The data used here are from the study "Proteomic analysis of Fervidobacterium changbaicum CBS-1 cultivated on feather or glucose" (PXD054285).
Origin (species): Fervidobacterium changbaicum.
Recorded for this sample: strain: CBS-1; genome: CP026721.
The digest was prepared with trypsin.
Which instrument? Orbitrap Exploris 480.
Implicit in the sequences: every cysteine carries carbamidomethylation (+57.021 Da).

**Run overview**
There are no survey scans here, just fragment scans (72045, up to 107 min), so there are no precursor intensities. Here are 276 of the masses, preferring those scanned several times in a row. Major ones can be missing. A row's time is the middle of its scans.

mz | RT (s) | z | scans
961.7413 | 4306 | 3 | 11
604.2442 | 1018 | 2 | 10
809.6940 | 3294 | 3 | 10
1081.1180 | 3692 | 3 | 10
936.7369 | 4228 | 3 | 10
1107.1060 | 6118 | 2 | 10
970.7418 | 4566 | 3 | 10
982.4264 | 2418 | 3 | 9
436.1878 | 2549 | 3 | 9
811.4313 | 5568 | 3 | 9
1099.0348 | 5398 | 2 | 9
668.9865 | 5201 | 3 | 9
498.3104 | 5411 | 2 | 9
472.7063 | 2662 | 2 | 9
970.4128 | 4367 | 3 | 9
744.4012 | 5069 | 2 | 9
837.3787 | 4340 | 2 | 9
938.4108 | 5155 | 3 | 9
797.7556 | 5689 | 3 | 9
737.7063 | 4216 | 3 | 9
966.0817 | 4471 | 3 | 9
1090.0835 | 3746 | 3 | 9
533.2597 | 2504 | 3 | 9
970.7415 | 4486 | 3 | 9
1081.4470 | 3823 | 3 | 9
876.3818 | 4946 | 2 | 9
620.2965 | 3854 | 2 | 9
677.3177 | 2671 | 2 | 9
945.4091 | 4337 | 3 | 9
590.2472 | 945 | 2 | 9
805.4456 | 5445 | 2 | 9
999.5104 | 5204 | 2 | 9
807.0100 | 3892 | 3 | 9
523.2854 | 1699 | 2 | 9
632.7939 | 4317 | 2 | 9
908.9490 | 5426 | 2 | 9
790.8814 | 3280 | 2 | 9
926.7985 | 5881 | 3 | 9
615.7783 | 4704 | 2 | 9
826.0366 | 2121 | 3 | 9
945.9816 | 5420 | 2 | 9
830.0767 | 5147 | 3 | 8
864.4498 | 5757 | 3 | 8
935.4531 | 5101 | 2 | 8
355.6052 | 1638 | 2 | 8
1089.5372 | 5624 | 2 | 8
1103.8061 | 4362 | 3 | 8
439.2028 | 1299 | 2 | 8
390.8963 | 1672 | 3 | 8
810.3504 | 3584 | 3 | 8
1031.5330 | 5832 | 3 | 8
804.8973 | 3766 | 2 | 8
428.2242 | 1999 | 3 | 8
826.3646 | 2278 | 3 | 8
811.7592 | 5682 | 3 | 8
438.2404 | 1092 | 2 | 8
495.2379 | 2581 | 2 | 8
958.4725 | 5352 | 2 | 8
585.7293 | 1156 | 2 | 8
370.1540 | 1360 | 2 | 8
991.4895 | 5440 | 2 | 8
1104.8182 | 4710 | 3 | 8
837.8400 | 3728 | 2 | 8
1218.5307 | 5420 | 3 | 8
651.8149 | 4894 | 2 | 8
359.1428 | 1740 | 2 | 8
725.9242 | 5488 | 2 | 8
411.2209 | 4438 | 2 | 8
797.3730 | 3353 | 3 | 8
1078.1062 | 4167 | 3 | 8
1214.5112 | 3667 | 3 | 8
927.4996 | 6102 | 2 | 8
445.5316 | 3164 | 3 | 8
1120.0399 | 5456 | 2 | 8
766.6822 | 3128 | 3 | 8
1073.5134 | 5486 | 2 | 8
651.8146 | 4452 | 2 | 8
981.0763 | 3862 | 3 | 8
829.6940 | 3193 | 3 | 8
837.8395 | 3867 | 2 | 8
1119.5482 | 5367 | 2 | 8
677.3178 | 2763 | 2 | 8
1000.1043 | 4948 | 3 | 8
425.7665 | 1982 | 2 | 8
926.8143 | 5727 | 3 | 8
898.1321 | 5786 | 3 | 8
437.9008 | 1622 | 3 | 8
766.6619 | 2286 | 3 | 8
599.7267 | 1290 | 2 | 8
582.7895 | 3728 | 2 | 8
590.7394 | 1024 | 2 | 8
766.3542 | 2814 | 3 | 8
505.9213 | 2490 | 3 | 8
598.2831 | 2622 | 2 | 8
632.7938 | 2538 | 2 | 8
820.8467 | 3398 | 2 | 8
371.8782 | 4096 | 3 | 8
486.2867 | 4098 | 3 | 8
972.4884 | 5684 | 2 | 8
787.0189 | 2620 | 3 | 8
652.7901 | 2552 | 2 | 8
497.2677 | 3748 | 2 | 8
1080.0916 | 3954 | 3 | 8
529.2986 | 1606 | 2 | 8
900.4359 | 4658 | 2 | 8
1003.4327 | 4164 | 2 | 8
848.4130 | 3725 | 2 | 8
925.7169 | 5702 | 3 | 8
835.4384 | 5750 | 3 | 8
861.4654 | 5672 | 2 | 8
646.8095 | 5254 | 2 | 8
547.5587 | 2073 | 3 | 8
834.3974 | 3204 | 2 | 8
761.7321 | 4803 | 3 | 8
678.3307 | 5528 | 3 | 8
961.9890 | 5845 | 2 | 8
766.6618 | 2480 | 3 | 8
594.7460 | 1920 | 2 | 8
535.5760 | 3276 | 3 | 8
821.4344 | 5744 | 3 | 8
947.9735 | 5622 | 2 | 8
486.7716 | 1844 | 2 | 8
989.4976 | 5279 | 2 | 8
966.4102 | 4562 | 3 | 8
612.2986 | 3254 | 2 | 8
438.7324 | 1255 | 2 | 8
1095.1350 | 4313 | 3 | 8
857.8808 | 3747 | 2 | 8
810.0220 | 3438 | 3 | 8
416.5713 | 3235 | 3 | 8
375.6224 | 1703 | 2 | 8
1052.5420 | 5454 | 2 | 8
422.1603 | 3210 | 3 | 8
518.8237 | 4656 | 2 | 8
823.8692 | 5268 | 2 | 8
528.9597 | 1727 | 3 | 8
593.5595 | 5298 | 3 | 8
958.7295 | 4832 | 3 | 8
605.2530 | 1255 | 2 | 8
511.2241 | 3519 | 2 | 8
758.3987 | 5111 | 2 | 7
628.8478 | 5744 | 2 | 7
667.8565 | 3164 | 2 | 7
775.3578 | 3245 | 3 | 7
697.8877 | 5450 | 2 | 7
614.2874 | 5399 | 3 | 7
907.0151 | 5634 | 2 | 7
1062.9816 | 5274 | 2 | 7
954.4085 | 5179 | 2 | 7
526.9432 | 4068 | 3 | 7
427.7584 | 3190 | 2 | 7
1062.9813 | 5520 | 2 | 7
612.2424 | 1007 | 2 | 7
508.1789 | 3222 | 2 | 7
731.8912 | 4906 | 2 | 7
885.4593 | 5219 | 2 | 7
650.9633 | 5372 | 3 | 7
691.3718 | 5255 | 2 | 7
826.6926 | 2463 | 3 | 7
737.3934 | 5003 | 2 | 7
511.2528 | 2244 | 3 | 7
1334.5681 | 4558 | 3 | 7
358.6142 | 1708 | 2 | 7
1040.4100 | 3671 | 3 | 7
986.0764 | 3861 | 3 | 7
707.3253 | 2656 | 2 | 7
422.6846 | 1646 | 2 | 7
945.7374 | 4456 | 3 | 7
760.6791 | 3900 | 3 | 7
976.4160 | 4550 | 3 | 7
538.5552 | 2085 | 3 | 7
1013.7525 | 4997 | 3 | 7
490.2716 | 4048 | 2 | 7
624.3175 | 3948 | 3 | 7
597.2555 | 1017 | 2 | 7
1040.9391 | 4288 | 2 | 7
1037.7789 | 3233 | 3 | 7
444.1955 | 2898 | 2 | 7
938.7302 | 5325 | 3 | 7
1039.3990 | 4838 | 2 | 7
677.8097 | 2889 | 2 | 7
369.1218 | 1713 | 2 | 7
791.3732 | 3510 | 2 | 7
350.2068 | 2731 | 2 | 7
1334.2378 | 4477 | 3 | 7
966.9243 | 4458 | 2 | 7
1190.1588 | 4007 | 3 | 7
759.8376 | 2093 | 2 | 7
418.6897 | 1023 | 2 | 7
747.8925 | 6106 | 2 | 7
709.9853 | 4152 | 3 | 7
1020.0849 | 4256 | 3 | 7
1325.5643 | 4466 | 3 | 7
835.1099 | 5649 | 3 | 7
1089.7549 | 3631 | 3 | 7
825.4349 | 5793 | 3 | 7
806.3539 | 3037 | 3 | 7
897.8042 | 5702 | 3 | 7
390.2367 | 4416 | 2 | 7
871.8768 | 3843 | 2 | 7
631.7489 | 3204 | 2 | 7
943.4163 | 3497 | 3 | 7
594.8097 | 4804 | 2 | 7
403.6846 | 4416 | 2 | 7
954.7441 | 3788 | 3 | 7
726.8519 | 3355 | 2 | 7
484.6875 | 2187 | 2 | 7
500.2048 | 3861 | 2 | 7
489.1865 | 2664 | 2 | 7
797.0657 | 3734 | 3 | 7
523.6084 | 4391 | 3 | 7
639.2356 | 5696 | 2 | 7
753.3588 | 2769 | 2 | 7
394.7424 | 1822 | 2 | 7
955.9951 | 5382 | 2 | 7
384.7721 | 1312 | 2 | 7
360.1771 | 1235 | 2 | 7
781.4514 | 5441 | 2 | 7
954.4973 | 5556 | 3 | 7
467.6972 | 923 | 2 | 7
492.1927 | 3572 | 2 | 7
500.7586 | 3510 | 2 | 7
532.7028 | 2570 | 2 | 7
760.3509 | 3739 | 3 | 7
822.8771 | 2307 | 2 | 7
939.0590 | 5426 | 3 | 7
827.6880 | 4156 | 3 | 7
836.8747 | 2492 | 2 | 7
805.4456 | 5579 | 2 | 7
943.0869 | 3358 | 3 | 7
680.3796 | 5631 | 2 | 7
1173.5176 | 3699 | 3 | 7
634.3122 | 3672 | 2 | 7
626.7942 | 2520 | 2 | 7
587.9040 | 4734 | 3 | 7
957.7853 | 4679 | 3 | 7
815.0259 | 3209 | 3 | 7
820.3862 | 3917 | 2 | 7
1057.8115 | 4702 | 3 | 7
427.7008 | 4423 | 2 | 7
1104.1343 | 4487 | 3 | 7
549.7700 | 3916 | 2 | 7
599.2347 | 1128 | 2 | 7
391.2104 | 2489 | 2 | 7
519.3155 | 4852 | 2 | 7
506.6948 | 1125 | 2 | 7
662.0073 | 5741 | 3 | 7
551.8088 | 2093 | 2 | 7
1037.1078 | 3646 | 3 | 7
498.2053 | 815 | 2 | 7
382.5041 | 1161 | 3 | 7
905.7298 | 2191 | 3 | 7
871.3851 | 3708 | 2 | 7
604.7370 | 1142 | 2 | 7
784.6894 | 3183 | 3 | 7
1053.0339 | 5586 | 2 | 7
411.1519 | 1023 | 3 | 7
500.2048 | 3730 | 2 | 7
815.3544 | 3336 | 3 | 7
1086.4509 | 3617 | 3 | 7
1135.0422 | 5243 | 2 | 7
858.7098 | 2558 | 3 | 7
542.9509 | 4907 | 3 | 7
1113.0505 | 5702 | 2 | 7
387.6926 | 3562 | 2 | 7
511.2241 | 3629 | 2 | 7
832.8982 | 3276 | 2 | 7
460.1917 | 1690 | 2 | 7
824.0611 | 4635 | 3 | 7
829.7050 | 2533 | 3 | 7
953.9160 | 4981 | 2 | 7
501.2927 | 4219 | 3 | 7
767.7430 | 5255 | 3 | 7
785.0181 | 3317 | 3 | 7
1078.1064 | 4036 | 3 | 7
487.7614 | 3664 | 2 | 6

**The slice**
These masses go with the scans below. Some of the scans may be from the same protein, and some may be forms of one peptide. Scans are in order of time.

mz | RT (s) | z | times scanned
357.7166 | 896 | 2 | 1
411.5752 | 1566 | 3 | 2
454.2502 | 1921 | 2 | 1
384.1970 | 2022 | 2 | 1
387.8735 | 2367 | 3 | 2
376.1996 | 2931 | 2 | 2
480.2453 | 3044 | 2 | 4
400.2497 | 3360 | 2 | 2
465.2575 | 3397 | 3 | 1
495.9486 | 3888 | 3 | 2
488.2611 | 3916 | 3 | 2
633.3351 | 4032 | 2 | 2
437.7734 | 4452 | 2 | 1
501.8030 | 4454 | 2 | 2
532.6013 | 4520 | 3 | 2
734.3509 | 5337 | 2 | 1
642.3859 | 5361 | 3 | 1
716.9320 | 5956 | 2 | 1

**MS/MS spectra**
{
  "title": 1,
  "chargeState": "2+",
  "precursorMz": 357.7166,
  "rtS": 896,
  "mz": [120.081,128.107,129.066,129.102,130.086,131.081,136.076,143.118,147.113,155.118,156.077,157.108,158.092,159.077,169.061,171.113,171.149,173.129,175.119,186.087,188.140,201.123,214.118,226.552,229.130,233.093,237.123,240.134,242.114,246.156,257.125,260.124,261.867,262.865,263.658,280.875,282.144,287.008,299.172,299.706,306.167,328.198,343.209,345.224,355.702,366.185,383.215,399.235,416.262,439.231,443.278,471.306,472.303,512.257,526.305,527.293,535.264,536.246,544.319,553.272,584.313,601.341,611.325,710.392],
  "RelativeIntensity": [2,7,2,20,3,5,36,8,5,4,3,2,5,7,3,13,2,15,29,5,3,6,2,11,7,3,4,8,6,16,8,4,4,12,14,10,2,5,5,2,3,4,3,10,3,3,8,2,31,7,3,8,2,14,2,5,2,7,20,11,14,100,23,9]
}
Shortlist:
- IGQAVAR	confident
Fragment annotation: 143.118 -> a2 | 157.108 -> y1-H2O | 158.092 -> y1-NH3 | 171.113 -> b2 | 175.119 -> y1 | 186.087 -> internal GQ | 229.130 -> y2-NH3 | 246.156 -> y2 | 257.125 -> internal GQA | 282.144 -> b3-NH3 | 299.172 -> b3 | 328.198 -> y3-NH3 | 345.224 -> y3 | 399.235 -> y4-NH3 | 416.262 -> y4 | 527.293 -> y5-NH3 | 544.319 -> y5 | 584.313 -> y6-NH3 | 601.341 -> y6
Likely also present: VTGTVVEHAR, 3+, precursor 356.86. Ions: 201.123 -> b2 | 383.215 -> y3 | 512.257 -> y4 | 611.325 -> y5 | 710.392 -> y6

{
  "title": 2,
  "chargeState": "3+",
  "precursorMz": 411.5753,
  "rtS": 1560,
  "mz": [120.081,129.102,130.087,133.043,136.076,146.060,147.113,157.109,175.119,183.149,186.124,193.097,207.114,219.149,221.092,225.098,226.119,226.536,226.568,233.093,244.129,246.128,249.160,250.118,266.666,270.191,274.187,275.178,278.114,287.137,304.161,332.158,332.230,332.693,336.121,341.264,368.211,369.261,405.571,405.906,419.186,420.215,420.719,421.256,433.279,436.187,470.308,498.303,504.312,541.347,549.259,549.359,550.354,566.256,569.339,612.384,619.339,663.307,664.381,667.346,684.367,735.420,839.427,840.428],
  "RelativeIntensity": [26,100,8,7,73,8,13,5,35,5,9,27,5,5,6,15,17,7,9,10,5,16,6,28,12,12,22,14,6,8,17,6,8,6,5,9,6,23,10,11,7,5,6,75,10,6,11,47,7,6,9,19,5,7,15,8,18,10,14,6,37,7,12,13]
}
Shortlist:
- RIVEADKFVR	confident
Fragment annotation: 120.081 -> Imm-F | 157.109 -> y1-H2O | 175.119 -> y1 | 244.129 -> internal DK | 266.666 -> y4-NH3++ | 270.191 -> b2 | 274.187 -> y2 | 275.178 -> y4++ | 332.693 -> y5++ | 341.264 -> a3 | 368.211 -> y6++ | 369.261 -> b3 | 405.571 -> parent-H2O+++ | 405.906 -> parent-H2O+++ iso1 | 421.256 -> y3 | 470.308 -> a4 | 498.303 -> b4 | 541.347 -> a5 | 569.339 -> b5 | 664.381 -> y5 | 667.346 -> b6-NH3 | 684.367 -> b6 | 735.420 -> y6

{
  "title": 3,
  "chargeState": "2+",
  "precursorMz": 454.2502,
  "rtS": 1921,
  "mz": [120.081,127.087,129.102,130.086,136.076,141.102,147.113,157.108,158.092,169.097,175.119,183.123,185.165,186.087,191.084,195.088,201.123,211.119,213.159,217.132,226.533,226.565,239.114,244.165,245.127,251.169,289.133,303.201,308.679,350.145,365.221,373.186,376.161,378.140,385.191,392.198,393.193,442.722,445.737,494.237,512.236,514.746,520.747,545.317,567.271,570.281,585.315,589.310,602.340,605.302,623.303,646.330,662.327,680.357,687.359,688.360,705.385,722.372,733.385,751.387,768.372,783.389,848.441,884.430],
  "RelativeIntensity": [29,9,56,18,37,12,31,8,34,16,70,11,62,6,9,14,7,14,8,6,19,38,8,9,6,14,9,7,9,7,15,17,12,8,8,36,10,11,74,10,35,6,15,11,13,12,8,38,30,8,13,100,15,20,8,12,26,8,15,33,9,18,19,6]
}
Shortlist:
- RALGFGMR	confident
Fragment annotation: 120.081 -> Imm-F | 157.108 -> y1-H2O | 158.092 -> y1-NH3 | 175.119 -> y1 | 211.119 -> b2-NH3 | 289.133 -> y2-NH3 | 445.737 -> parent-NH3++ | 545.317 -> b5 | 567.271 -> y5 | 585.315 -> b6-NH3 | 602.340 -> b6 | 680.357 -> y6 | 705.385 -> a7 | 733.385 -> b7 | 751.387 -> y7

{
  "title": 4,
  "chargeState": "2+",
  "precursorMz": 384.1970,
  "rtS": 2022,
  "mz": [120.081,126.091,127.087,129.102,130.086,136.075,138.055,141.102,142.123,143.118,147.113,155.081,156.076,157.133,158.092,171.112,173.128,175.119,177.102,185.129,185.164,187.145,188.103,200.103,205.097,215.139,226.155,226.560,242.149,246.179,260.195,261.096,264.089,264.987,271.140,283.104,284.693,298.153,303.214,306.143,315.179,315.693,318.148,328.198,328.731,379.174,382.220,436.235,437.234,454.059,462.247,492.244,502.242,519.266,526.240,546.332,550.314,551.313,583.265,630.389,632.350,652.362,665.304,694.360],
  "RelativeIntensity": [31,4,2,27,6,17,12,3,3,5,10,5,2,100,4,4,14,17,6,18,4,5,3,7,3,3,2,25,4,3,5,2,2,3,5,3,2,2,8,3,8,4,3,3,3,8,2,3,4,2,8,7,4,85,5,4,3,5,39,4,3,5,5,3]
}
Shortlist:
- ALGFGM(ox)R	fairly confident
Fragment annotation: 120.081 -> Imm-F | 157.133 -> a2 | 158.092 -> y1-NH3 | 175.119 -> y1 | 185.129 -> b2 | 242.149 -> b3 | 315.179 -> y3-CH4SO | 379.174 -> y3 | 462.247 -> y4-CH4SO | 519.266 -> y5-CH4SO | 526.240 -> y4 | 583.265 -> y5 | 632.350 -> y6-CH4SO

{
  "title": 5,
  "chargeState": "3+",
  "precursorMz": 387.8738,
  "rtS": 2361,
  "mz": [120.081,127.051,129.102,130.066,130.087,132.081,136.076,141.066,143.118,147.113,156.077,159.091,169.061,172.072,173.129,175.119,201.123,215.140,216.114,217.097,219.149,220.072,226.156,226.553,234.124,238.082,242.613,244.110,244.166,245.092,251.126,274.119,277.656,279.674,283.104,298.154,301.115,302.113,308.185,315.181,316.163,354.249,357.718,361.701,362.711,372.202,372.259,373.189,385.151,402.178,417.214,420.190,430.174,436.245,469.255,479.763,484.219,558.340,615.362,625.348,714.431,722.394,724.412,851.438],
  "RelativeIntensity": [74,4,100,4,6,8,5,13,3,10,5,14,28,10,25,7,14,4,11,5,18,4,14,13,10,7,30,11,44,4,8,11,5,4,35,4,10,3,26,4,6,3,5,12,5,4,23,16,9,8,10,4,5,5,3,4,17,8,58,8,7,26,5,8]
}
Shortlist:
- EGNFVGWKPK	confident
Fragment annotation: 120.081 -> Imm-F | 129.102 -> y1-H2O | 130.087 -> y1-NH3 | 147.113 -> y1 | 159.091 -> Imm-W | 169.061 -> b2-H2O | 172.072 -> internal GN | 216.114 -> internal GW-CO | 226.156 -> y2-H2O | 244.110 -> internal GW | 244.166 -> y2 | 279.674 -> y4++ | 283.104 -> b3-H2O | 301.115 -> b3 | 308.185 -> y5++ | 315.181 -> internal WK | 354.249 -> y3-H2O | 357.718 -> y6++ | 372.202 -> internal GWK | 372.259 -> y3 | 430.174 -> b4-H2O | 469.255 -> internal GWKP | 479.763 -> y8-NH3++ | 558.340 -> y4 | 615.362 -> y5 | 714.431 -> y6

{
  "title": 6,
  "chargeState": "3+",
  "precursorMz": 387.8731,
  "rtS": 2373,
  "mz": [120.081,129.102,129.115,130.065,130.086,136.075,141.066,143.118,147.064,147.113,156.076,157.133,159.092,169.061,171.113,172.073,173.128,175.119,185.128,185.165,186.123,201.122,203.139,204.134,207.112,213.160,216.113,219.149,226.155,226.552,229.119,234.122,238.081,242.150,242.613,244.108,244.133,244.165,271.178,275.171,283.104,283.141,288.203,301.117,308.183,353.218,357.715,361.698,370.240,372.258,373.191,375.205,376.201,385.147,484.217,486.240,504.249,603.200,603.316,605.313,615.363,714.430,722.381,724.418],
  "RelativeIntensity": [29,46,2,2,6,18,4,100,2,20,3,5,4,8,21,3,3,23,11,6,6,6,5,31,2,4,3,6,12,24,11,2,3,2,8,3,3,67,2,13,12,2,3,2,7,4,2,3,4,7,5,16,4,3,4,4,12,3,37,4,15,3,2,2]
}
Same precursor as scan 5 and at about the same time. Recurring here: scan 5's b3, y1, y2, y3, y5, y5++, y6 and y6++.
Shortlist:
- EGNFVGWKPK	confident
Fragment annotation: 120.081 -> Imm-F | 129.102 -> y1-H2O | 130.086 -> y1-NH3 | 147.113 -> y1 | 159.092 -> Imm-W | 169.061 -> b2-H2O | 226.155 -> y2-H2O | 244.165 -> y2 | 283.104 -> b3-H2O | 301.117 -> b3 | 308.183 -> y5++ | 357.715 -> y6++ | 372.258 -> y3 | 615.363 -> y5 | 714.430 -> y6

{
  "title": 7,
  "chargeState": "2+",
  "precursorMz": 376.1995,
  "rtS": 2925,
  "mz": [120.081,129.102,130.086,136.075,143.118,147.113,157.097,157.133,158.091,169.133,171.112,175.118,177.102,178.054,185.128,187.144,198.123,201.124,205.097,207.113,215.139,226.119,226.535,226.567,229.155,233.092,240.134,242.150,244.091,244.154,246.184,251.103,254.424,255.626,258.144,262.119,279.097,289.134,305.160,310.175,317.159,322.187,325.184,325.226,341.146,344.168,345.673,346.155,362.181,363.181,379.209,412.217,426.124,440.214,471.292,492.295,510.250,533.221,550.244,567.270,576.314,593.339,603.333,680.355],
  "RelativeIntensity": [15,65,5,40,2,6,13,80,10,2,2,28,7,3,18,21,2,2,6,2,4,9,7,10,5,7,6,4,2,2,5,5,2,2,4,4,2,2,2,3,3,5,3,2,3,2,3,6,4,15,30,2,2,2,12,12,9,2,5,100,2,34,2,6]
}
Against scan 4, this peptide measures about 16.00 Da lighter. Recurring here: scan 4's b2, b3 and y1. Shifted by that mass: scan 4's y3 to 363.181, y4 to 510.250, y5 to 567.270.
Shortlist:
- ALGFGMR	confident
Fragment annotation: 120.081 -> Imm-F | 143.118 -> internal LG-CO | 157.133 -> a2 | 158.091 -> y1-NH3 | 171.112 -> internal LG | 175.118 -> y1 | 177.102 -> internal GF-CO | 185.128 -> b2 | 205.097 -> internal GF | 242.150 -> b3 | 255.626 -> y4++ | 262.119 -> internal GFG | 289.134 -> y2-NH3 | 346.155 -> y3-NH3 | 363.181 -> y3 | 510.250 -> y4 | 550.244 -> y5-NH3 | 567.270 -> y5 | 680.355 -> y6

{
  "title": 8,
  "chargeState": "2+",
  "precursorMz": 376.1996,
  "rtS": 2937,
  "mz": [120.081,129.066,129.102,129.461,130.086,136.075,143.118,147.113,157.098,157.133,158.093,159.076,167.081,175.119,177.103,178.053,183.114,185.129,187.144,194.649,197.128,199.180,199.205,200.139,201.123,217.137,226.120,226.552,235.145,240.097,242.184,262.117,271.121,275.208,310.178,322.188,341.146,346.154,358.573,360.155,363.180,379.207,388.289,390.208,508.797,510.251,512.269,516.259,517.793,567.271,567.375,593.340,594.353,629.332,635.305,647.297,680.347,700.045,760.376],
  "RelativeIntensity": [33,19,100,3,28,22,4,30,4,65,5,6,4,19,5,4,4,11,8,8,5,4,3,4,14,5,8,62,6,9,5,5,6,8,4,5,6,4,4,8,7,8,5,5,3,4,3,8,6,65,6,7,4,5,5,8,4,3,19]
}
Same precursor as scan 7 and at about the same time. Shared peaks include that scan's b2, y1, y3, y4 and y5.
Shortlist:
- ALGFGMR	fairly confident
Fragment annotation: 120.081 -> Imm-F | 157.133 -> a2 | 158.093 -> y1-NH3 | 175.119 -> y1 | 185.129 -> b2 | 262.117 -> internal GFG | 346.154 -> y3-NH3 | 363.180 -> y3 | 510.251 -> y4 | 567.271 -> y5

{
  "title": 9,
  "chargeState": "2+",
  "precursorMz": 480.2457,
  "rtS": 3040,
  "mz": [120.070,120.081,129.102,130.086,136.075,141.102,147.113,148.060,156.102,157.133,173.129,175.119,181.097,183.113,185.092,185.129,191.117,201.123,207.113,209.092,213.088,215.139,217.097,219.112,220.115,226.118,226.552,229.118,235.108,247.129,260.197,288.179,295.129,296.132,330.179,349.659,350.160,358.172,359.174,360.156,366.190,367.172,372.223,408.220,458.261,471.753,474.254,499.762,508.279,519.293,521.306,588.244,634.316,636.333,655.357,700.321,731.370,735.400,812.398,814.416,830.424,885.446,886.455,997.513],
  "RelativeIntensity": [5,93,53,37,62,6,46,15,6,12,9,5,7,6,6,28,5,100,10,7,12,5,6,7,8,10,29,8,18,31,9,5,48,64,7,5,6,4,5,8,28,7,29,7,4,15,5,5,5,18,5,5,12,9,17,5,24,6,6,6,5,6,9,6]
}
Shortlist:
- DIPDFPQK	confident
Fragment annotation: 120.081 -> Imm-F | 129.102 -> y1-H2O | 130.086 -> y1-NH3 | 147.113 -> y1 | 201.123 -> a2 | 229.118 -> b2 | 360.156 -> internal PDF | 366.190 -> y6++ | 372.223 -> y3 | 519.293 -> y4 | 634.316 -> y5 | 731.370 -> y6

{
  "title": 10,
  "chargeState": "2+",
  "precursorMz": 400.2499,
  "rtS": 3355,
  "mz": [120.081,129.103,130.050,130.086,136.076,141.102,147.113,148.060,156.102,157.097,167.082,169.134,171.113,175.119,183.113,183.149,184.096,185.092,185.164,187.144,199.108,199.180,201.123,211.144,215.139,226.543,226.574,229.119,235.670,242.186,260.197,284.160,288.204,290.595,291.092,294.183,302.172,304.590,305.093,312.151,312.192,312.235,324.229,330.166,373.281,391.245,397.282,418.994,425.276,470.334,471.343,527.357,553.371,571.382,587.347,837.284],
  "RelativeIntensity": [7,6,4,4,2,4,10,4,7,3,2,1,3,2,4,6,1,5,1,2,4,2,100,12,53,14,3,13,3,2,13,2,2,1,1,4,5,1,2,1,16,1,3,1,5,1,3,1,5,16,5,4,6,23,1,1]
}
Shortlist:
- DITPLIK	leaning
- DITPLLK	doubtful
I/L variants: identical fragment masses.
Fragment annotation for the leading candidate: 129.103 -> y1-H2O | 130.086 -> y1-NH3 | 147.113 -> y1 | 171.113 -> internal TP-CO | 183.149 -> internal PL-CO | 187.144 -> internal IT-CO | 199.108 -> internal TP | 201.123 -> a2 | 211.144 -> internal PL | 215.139 -> internal IT | 229.119 -> b2 | 235.670 -> y4++ | 242.186 -> y2-H2O | 260.197 -> y2 | 294.183 -> internal ITP-H2O | 302.172 -> a3 | 312.192 -> internal ITP | 324.229 -> internal PLI | 330.166 -> b3 | 373.281 -> y3 | 391.245 -> parent-H2O++ | 425.276 -> internal ITPL | 470.334 -> y4 | 553.371 -> y5-H2O | 571.382 -> y5

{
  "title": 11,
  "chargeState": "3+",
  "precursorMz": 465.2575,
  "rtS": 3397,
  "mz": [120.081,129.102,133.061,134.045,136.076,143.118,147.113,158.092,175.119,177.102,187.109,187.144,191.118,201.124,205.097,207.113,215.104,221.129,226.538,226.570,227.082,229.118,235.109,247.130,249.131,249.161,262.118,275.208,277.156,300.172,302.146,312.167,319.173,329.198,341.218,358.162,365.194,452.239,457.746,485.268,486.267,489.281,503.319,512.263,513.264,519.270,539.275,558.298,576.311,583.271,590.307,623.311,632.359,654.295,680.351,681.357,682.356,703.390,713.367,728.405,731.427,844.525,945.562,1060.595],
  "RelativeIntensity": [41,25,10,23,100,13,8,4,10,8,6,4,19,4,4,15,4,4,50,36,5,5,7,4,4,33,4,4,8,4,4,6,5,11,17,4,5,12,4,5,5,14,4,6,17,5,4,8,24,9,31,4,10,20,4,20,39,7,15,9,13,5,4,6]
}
Shortlist:
- YAVDTIVEEVKK	confident
Fragment annotation: 129.102 -> y1-H2O | 136.076 -> Imm-Y | 147.113 -> y1 | 207.113 -> a2 | 235.109 -> b2 | 275.208 -> y2 | 358.162 -> internal VEE | 503.319 -> y4 | 632.359 -> y5 | 731.427 -> y6 | 844.525 -> y7 | 945.562 -> y8 | 1060.595 -> y9

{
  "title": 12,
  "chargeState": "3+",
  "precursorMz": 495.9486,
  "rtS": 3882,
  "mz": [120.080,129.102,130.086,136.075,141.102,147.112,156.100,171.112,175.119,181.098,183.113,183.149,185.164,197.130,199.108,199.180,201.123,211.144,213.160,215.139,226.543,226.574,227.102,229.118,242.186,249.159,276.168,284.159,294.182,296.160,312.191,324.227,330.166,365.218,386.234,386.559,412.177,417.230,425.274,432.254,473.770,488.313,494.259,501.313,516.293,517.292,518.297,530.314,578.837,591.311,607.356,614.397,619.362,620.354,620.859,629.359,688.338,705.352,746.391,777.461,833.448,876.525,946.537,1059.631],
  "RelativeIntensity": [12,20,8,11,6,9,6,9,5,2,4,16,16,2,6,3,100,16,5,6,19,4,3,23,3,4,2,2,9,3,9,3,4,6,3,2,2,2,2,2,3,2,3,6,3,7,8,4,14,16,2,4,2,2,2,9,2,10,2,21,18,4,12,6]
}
Shortlist:
- DITPLIKNPEAFK	confident
Fragment annotation: 120.080 -> Imm-F | 129.102 -> y1-H2O | 130.086 -> y1-NH3 | 147.112 -> y1 | 171.112 -> internal TP-CO | 181.098 -> internal TP-H2O | 183.113 -> y3++ | 183.149 -> internal PL-CO | 197.130 -> internal IT-H2O | 199.108 -> internal TP | 201.123 -> a2 | 211.144 -> internal PL | 215.139 -> internal IT | 227.102 -> internal PE | 229.118 -> b2 | 242.186 -> internal IK | 276.168 -> y2-H2O | 294.182 -> y2 | 296.160 -> y5++ | 312.191 -> internal ITP | 324.227 -> internal PLI | 330.166 -> b3 | 365.218 -> y3 | 417.230 -> y7++ | 425.274 -> internal ITPL | 473.770 -> y8++ | 494.259 -> y4 | 530.314 -> y9++ | 578.837 -> y10++ | 591.311 -> y5 | 620.354 -> y11-H2O++ | 620.859 -> y11-NH3++ | 629.359 -> y11++ | 688.338 -> y6-NH3 | 705.352 -> y6 | 833.448 -> y7 | 946.537 -> y8 | 1059.631 -> y9

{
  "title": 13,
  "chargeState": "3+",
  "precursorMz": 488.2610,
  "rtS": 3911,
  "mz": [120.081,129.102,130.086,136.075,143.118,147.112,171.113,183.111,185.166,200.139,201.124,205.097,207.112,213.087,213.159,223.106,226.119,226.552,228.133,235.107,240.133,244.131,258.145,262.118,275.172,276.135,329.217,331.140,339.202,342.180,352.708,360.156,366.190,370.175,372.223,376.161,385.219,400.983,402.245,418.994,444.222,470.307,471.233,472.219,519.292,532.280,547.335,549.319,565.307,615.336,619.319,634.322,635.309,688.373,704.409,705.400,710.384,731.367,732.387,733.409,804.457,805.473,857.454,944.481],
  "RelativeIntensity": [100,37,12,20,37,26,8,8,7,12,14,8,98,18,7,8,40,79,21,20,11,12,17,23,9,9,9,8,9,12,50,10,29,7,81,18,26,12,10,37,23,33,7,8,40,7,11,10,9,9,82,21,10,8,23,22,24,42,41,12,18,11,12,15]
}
Relative to scan 9, this peptide measures about 503.28 Da heavier. Recurring here: that scan's y1, y3, y4, y5, y6 and y6++.
Shortlist:
- SFIRDIPDFPQK	confident
Fragment annotation: 120.081 -> Imm-F | 129.102 -> y1-H2O | 130.086 -> y1-NH3 | 147.112 -> y1 | 207.112 -> a2 | 213.087 -> internal PD | 226.119 -> internal PQ | 235.107 -> b2 | 258.145 -> y2-NH3 | 275.172 -> y2 | 360.156 -> internal PDF | 366.190 -> y6++ | 372.223 -> y3 | 385.219 -> internal IRD | 471.233 -> y8-H2O++ | 519.292 -> y4 | 619.319 -> b5 | 634.322 -> y5 | 688.373 -> y11++ | 731.367 -> y6 | 944.481 -> b8

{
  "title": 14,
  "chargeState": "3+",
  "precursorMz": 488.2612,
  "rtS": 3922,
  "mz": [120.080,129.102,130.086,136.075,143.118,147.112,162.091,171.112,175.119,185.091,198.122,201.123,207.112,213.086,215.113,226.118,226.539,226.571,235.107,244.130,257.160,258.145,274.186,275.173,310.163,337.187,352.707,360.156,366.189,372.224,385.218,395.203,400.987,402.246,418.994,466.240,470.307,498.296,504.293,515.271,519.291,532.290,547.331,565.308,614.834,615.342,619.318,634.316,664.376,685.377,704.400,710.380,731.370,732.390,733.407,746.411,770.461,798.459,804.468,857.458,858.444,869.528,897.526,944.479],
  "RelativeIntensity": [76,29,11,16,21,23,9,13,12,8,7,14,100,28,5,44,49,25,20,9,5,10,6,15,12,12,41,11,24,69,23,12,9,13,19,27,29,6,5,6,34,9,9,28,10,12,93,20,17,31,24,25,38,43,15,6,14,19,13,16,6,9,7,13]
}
Same precursor as scan 13 and at about the same time. Shared peaks include scan 13's b8, y1, y2, y3, y4, y5, y6 and y6++.
Shortlist:
- SFIRDIPDFPQK	confident
Fragment annotation: 120.080 -> Imm-F | 129.102 -> y1-H2O | 130.086 -> y1-NH3 | 147.112 -> y1 | 185.091 -> internal PD-CO | 198.122 -> internal PQ-CO | 207.112 -> a2 | 213.086 -> internal PD | 226.118 -> internal PQ | 235.107 -> b2 | 257.160 -> y2-H2O | 258.145 -> y2-NH3 | 275.173 -> y2 | 310.163 -> b5++ | 360.156 -> internal PDF | 366.189 -> y6++ | 372.224 -> y3 | 385.218 -> internal IRD | 504.293 -> b4 | 519.291 -> y4 | 532.290 -> internal FIRD | 614.834 -> y10++ | 615.342 -> y10++ iso1 | 619.318 -> b5 | 634.316 -> y5 | 731.370 -> y6 | 944.479 -> b8
Likely also present: FRPNIGIVVAYGR, 3+, precursor 487.95. Ions: 175.119 -> y1 | 395.203 -> y3 | 466.240 -> y4 | 515.271 -> b4 | 565.308 -> y5 | 664.376 -> y6 | 685.377 -> b6 | 798.459 -> b7 | 897.526 -> b8

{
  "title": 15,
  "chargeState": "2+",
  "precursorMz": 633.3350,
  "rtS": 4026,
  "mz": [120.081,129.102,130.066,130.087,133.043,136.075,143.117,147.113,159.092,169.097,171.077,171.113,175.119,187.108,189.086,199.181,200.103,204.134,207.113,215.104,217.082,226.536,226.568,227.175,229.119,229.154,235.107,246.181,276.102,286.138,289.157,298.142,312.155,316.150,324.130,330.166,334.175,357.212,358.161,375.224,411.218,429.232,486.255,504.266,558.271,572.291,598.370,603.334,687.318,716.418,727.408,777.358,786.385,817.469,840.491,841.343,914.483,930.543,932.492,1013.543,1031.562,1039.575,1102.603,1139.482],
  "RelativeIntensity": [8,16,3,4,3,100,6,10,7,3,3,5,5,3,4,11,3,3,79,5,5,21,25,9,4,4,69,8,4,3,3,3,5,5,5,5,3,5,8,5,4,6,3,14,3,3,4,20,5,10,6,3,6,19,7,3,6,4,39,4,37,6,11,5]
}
Relative to scan 11, this peptide measures about 128.10 Da lighter. Shared peaks include scan 11's b2 and y1. Shifted by that mass: scan 11's y4 to 375.224 (y3 here), y5 to 504.266 (y4 here), y6 to 603.334 (y5 here), y7 to 716.418 (y6 here), y8 to 817.469 (y7 here).
Shortlist:
- YAVDTIVEEVK	confident
Fragment annotation: 129.102 -> y1-H2O | 130.087 -> y1-NH3 | 136.075 -> Imm-Y | 143.117 -> internal AV-CO | 147.113 -> y1 | 171.113 -> internal AV | 187.108 -> internal VD-CO | 189.086 -> internal DT-CO | 207.113 -> a2 | 215.104 -> internal VD | 217.082 -> internal DT | 229.119 -> internal VE | 229.154 -> y2-NH3 | 235.107 -> b2 | 246.181 -> y2 | 286.138 -> internal AVD | 298.142 -> internal VDT-H2O | 312.155 -> internal DTI-H2O | 316.150 -> internal VDT | 330.166 -> internal DTI | 334.175 -> b3 | 357.212 -> y3-H2O | 358.161 -> internal VEE | 375.224 -> y3 | 429.232 -> internal VDTI | 486.255 -> y4-H2O | 504.266 -> y4 | 603.334 -> y5 | 716.418 -> y6 | 817.469 -> y7 | 914.483 -> y8-H2O | 932.492 -> y8 | 1013.543 -> y9-H2O | 1031.562 -> y9 | 1102.603 -> y10

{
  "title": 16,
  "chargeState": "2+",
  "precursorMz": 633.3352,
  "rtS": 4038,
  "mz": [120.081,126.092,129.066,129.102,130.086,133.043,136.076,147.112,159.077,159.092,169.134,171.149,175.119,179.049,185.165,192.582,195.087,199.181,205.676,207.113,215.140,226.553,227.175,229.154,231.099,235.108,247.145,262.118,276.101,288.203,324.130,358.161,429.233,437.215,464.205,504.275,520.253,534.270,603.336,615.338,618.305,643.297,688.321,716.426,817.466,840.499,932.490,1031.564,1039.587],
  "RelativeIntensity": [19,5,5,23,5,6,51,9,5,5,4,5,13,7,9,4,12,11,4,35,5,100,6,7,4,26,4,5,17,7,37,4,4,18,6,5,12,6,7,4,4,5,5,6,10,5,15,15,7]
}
The same precursor as scan 15 and at about the same time. The peaks in common include that scan's b2, y1, y4, y5, y6, y7, y8 and y9.
Shortlist:
- YAVDTIVEEVK	confident
Fragment annotation: 129.102 -> y1-H2O | 130.086 -> y1-NH3 | 136.076 -> Imm-Y | 147.112 -> y1 | 207.113 -> a2 | 229.154 -> y2-NH3 | 235.108 -> b2 | 358.161 -> internal VEE | 429.233 -> internal VDTI | 504.275 -> y4 | 603.336 -> y5 | 716.426 -> y6 | 817.466 -> y7 | 932.490 -> y8 | 1031.564 -> y9

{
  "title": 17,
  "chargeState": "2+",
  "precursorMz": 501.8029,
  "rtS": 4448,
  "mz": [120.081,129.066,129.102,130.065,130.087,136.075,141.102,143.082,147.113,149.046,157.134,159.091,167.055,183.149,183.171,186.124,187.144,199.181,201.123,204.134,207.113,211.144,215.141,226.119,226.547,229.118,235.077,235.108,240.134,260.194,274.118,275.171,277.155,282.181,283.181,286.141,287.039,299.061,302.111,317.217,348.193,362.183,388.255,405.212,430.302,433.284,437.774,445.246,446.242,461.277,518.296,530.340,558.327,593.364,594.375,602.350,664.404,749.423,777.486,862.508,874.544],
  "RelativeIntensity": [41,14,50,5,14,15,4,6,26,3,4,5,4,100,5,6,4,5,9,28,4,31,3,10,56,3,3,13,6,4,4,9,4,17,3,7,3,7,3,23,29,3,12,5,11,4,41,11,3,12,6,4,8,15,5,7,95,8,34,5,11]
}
Shortlist:
- GAPIAYLLGK	confident
Fragment annotation: 129.066 -> b2 | 129.102 -> y1-H2O | 130.087 -> y1-NH3 | 136.075 -> Imm-Y | 147.113 -> y1 | 186.124 -> y2-H2O | 204.134 -> y2 | 226.119 -> b3 | 282.181 -> internal API | 317.217 -> y3 | 348.193 -> internal IAY | 430.302 -> y4 | 437.774 -> y8++ | 445.246 -> internal PIAY | 461.277 -> internal IAYL | 558.327 -> internal PIAYL | 593.364 -> y5 | 664.404 -> y6 | 777.486 -> y7 | 874.544 -> y8

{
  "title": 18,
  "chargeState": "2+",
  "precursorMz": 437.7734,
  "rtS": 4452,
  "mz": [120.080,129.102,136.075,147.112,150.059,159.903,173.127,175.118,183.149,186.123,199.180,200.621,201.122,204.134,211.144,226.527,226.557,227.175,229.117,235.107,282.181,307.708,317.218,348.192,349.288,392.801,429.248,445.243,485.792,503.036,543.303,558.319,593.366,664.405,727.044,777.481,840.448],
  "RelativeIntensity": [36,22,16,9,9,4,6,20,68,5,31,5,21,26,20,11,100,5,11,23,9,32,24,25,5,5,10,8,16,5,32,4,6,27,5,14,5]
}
Compared with scan 17, this peptide measures about 128.06 Da lighter. Recurring here: scan 17's y1, y2, y3, y5, y6 and y7.
Shortlist:
- PIAYLLGK	confident
Fragment annotation: 129.102 -> y1-H2O | 136.075 -> Imm-Y | 147.112 -> y1 | 183.149 -> a2 | 186.123 -> y2-H2O | 204.134 -> y2 | 211.144 -> b2 | 282.181 -> b3 | 317.218 -> y3 | 348.192 -> internal IAY | 445.243 -> b4 | 593.366 -> y5 | 664.405 -> y6 | 777.481 -> y7

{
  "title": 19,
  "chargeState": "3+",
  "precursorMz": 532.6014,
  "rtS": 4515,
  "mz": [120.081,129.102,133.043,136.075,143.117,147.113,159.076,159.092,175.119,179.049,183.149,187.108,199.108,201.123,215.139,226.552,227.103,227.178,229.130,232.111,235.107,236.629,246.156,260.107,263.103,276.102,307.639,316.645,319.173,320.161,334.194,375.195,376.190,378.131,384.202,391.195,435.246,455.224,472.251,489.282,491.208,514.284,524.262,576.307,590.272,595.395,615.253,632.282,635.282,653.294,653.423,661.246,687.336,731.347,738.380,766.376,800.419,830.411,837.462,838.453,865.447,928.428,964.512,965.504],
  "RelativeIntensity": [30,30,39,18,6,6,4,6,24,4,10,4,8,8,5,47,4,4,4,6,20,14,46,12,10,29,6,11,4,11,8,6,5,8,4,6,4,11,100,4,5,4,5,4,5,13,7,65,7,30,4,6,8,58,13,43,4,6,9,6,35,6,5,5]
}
Shortlist:
- KFDFDLVVCPEAR	confident
Fragment annotation: 120.081 -> Imm-F | 133.043 -> Imm-C(cam) | 175.119 -> y1 | 199.108 -> internal PE-CO | 227.103 -> internal PE | 229.130 -> y2-NH3 | 232.111 -> internal VC-CO | 235.107 -> internal FD-CO | 236.629 -> y4++ | 246.156 -> y2 | 260.107 -> internal VC | 263.103 -> internal FD | 307.639 -> y5-H2O++ | 316.645 -> y5++ | 375.195 -> y3 | 378.131 -> internal DFD | 391.195 -> b3 | 455.224 -> y4-NH3 | 472.251 -> y4 | 615.253 -> y5-NH3 | 632.282 -> y5 | 635.282 -> b5-H2O | 653.294 -> b5 | 731.347 -> y6 | 738.380 -> a6 | 766.376 -> b6 | 830.411 -> y7 | 865.447 -> b7 | 964.512 -> b8

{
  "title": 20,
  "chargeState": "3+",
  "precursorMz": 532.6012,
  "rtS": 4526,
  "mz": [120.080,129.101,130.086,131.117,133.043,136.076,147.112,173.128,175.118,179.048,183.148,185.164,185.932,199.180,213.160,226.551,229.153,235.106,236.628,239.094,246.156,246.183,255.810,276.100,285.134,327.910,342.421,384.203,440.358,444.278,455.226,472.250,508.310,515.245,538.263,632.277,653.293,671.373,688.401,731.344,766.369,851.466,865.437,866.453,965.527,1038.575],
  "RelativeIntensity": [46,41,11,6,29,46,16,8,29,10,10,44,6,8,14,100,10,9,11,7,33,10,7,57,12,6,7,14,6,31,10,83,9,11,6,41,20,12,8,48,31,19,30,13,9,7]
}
Same precursor as scan 19 and at about the same time. The peaks in common include that scan's b6, b7, y1, y2, y4, y4++, y5 and y6.
Shortlist:
- KFDFDLVVCPEAR	confident
Fragment annotation: 120.080 -> Imm-F | 133.043 -> Imm-C(cam) | 175.118 -> y1 | 236.628 -> y4++ | 246.156 -> y2 | 455.226 -> y4-NH3 | 472.250 -> y4 | 538.263 -> b4 | 632.277 -> y5 | 653.293 -> b5 | 731.344 -> y6 | 766.369 -> b6 | 865.437 -> b7

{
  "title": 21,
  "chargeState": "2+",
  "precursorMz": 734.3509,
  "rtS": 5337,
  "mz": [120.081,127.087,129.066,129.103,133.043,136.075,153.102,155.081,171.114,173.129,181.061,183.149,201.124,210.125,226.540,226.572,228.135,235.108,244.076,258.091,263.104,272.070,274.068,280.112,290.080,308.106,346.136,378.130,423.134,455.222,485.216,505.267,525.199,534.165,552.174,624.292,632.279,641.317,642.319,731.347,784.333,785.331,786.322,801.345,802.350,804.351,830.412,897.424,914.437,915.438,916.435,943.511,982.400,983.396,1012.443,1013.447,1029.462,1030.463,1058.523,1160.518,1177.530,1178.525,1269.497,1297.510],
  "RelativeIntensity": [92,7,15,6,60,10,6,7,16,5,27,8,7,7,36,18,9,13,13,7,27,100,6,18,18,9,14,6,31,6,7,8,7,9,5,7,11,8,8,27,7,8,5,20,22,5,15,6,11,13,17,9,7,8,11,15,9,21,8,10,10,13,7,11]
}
Against scan 20, this peptide measures about 128.09 Da lighter. Shared peaks include that scan's y5 and y6. Shifted by that mass: scan 20's b5 to 525.199 (b4 here).
Shortlist:
- FDFDLVVCPEAR	confident
Fragment annotation: 120.081 -> Imm-F | 133.043 -> Imm-C(cam) | 235.108 -> a2 | 263.104 -> b2 | 378.130 -> internal DFD | 455.222 -> y4-NH3 | 525.199 -> b4 | 632.279 -> y5 | 731.347 -> y6 | 830.412 -> y7 | 943.511 -> y8 | 1058.523 -> y9

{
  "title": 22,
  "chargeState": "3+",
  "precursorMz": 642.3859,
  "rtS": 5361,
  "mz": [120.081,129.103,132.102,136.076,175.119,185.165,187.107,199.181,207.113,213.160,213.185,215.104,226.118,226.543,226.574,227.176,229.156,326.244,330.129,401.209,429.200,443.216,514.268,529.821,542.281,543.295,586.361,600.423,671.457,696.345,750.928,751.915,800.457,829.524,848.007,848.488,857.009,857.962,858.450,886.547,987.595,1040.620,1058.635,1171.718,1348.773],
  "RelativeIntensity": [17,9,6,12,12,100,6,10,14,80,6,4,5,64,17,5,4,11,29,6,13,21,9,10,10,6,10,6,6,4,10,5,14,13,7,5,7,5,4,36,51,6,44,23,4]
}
Shortlist:
- VLIVDDVLATGGTALALKR	confident
Fragment annotation: 175.119 -> y1 | 185.165 -> a2 | 187.107 -> internal VD-CO | 199.181 -> internal LI-CO | 213.160 -> b2 | 215.104 -> internal VD | 227.176 -> internal LI | 326.244 -> b3 | 330.129 -> internal VDD | 429.200 -> internal VDDV | 443.216 -> internal IVDD | 529.821 -> y11++ | 586.361 -> y12++ | 600.423 -> y5 | 671.457 -> y6 | 750.928 -> y15++ | 800.457 -> y16++ | 829.524 -> y8 | 848.488 -> y17-NH3++ | 886.547 -> y9 | 987.595 -> y10 | 1040.620 -> y11-H2O | 1058.635 -> y11 | 1171.718 -> y12

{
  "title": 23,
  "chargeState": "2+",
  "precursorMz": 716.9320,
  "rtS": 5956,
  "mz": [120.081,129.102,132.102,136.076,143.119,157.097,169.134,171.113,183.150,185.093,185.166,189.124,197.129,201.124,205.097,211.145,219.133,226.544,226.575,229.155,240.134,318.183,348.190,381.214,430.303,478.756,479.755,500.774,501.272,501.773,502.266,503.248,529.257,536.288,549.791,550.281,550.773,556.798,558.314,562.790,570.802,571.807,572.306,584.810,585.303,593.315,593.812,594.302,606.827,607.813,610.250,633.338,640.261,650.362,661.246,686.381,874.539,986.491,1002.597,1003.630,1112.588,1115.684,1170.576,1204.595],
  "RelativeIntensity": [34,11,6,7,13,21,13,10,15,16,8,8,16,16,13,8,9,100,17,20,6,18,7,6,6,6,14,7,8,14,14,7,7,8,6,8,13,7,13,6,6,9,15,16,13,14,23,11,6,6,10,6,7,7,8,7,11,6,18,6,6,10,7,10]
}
Shortlist:
- GFIIGAPIAYLLGK	fairly confident
Fragment annotation: 120.081 -> Imm-F | 129.102 -> y1-H2O | 136.076 -> Imm-Y | 205.097 -> b2 | 318.183 -> b3 | 430.303 -> y4 | 874.539 -> y8 | 1002.597 -> y10 | 1115.684 -> y11

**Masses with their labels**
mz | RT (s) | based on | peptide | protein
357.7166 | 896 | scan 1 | IGQAVAR | D-glycerate dehydrogenase (A0AAE6CEJ9)
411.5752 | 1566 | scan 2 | RIVEADKFVR | D-glycerate dehydrogenase (A0AAE6CEJ9)
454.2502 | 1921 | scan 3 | RALGFGMR | D-glycerate dehydrogenase (A0AAE6CEJ9)
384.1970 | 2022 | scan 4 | ALGFGM(ox)R | D-glycerate dehydrogenase (A0AAE6CEJ9)
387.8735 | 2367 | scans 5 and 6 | EGNFVGWKPK | D-glycerate dehydrogenase (A0AAE6CEJ9)
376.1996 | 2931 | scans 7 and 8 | ALGFGMR | D-glycerate dehydrogenase (A0AAE6CEJ9)
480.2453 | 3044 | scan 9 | DIPDFPQK | apt
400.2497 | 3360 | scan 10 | DITPLIK (I or L uncertain) | apt
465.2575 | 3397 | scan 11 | YAVDTIVEEVKK | apt
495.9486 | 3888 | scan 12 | DITPLIKNPEAFK | apt
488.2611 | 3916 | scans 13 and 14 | SFIRDIPDFPQK | apt
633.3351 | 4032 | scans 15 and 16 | YAVDTIVEEVK | apt
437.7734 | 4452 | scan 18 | PIAYLLGK | apt
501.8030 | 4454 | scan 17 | GAPIAYLLGK | apt
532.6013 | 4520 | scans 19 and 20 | KFDFDLVVCPEAR | apt
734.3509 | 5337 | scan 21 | FDFDLVVCPEAR | apt
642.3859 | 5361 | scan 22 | VLIVDDVLATGGTALALKR | apt
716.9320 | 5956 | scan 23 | GFIIGAPIAYLLGK | apt

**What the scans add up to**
- Scans 1, 2, 3, 4, 5, 6, 7 and 8: 5 peptides of D-glycerate dehydrogenase (CBS1_09750, A0AAE6CEJ9). These scans cover residues 122-141 and 161-175 of its 331 residues.
- Scans 9, 10, 11, 12, 13, 14, 15, 16, 17, 18, 19, 20, 21, 22 and 23: 12 peptides of Adenine phosphoribosyltransferase (apt, A0AAE5XDA1). These scans cover residues 5-16, 22-72 and 114-132 of its 170 residues.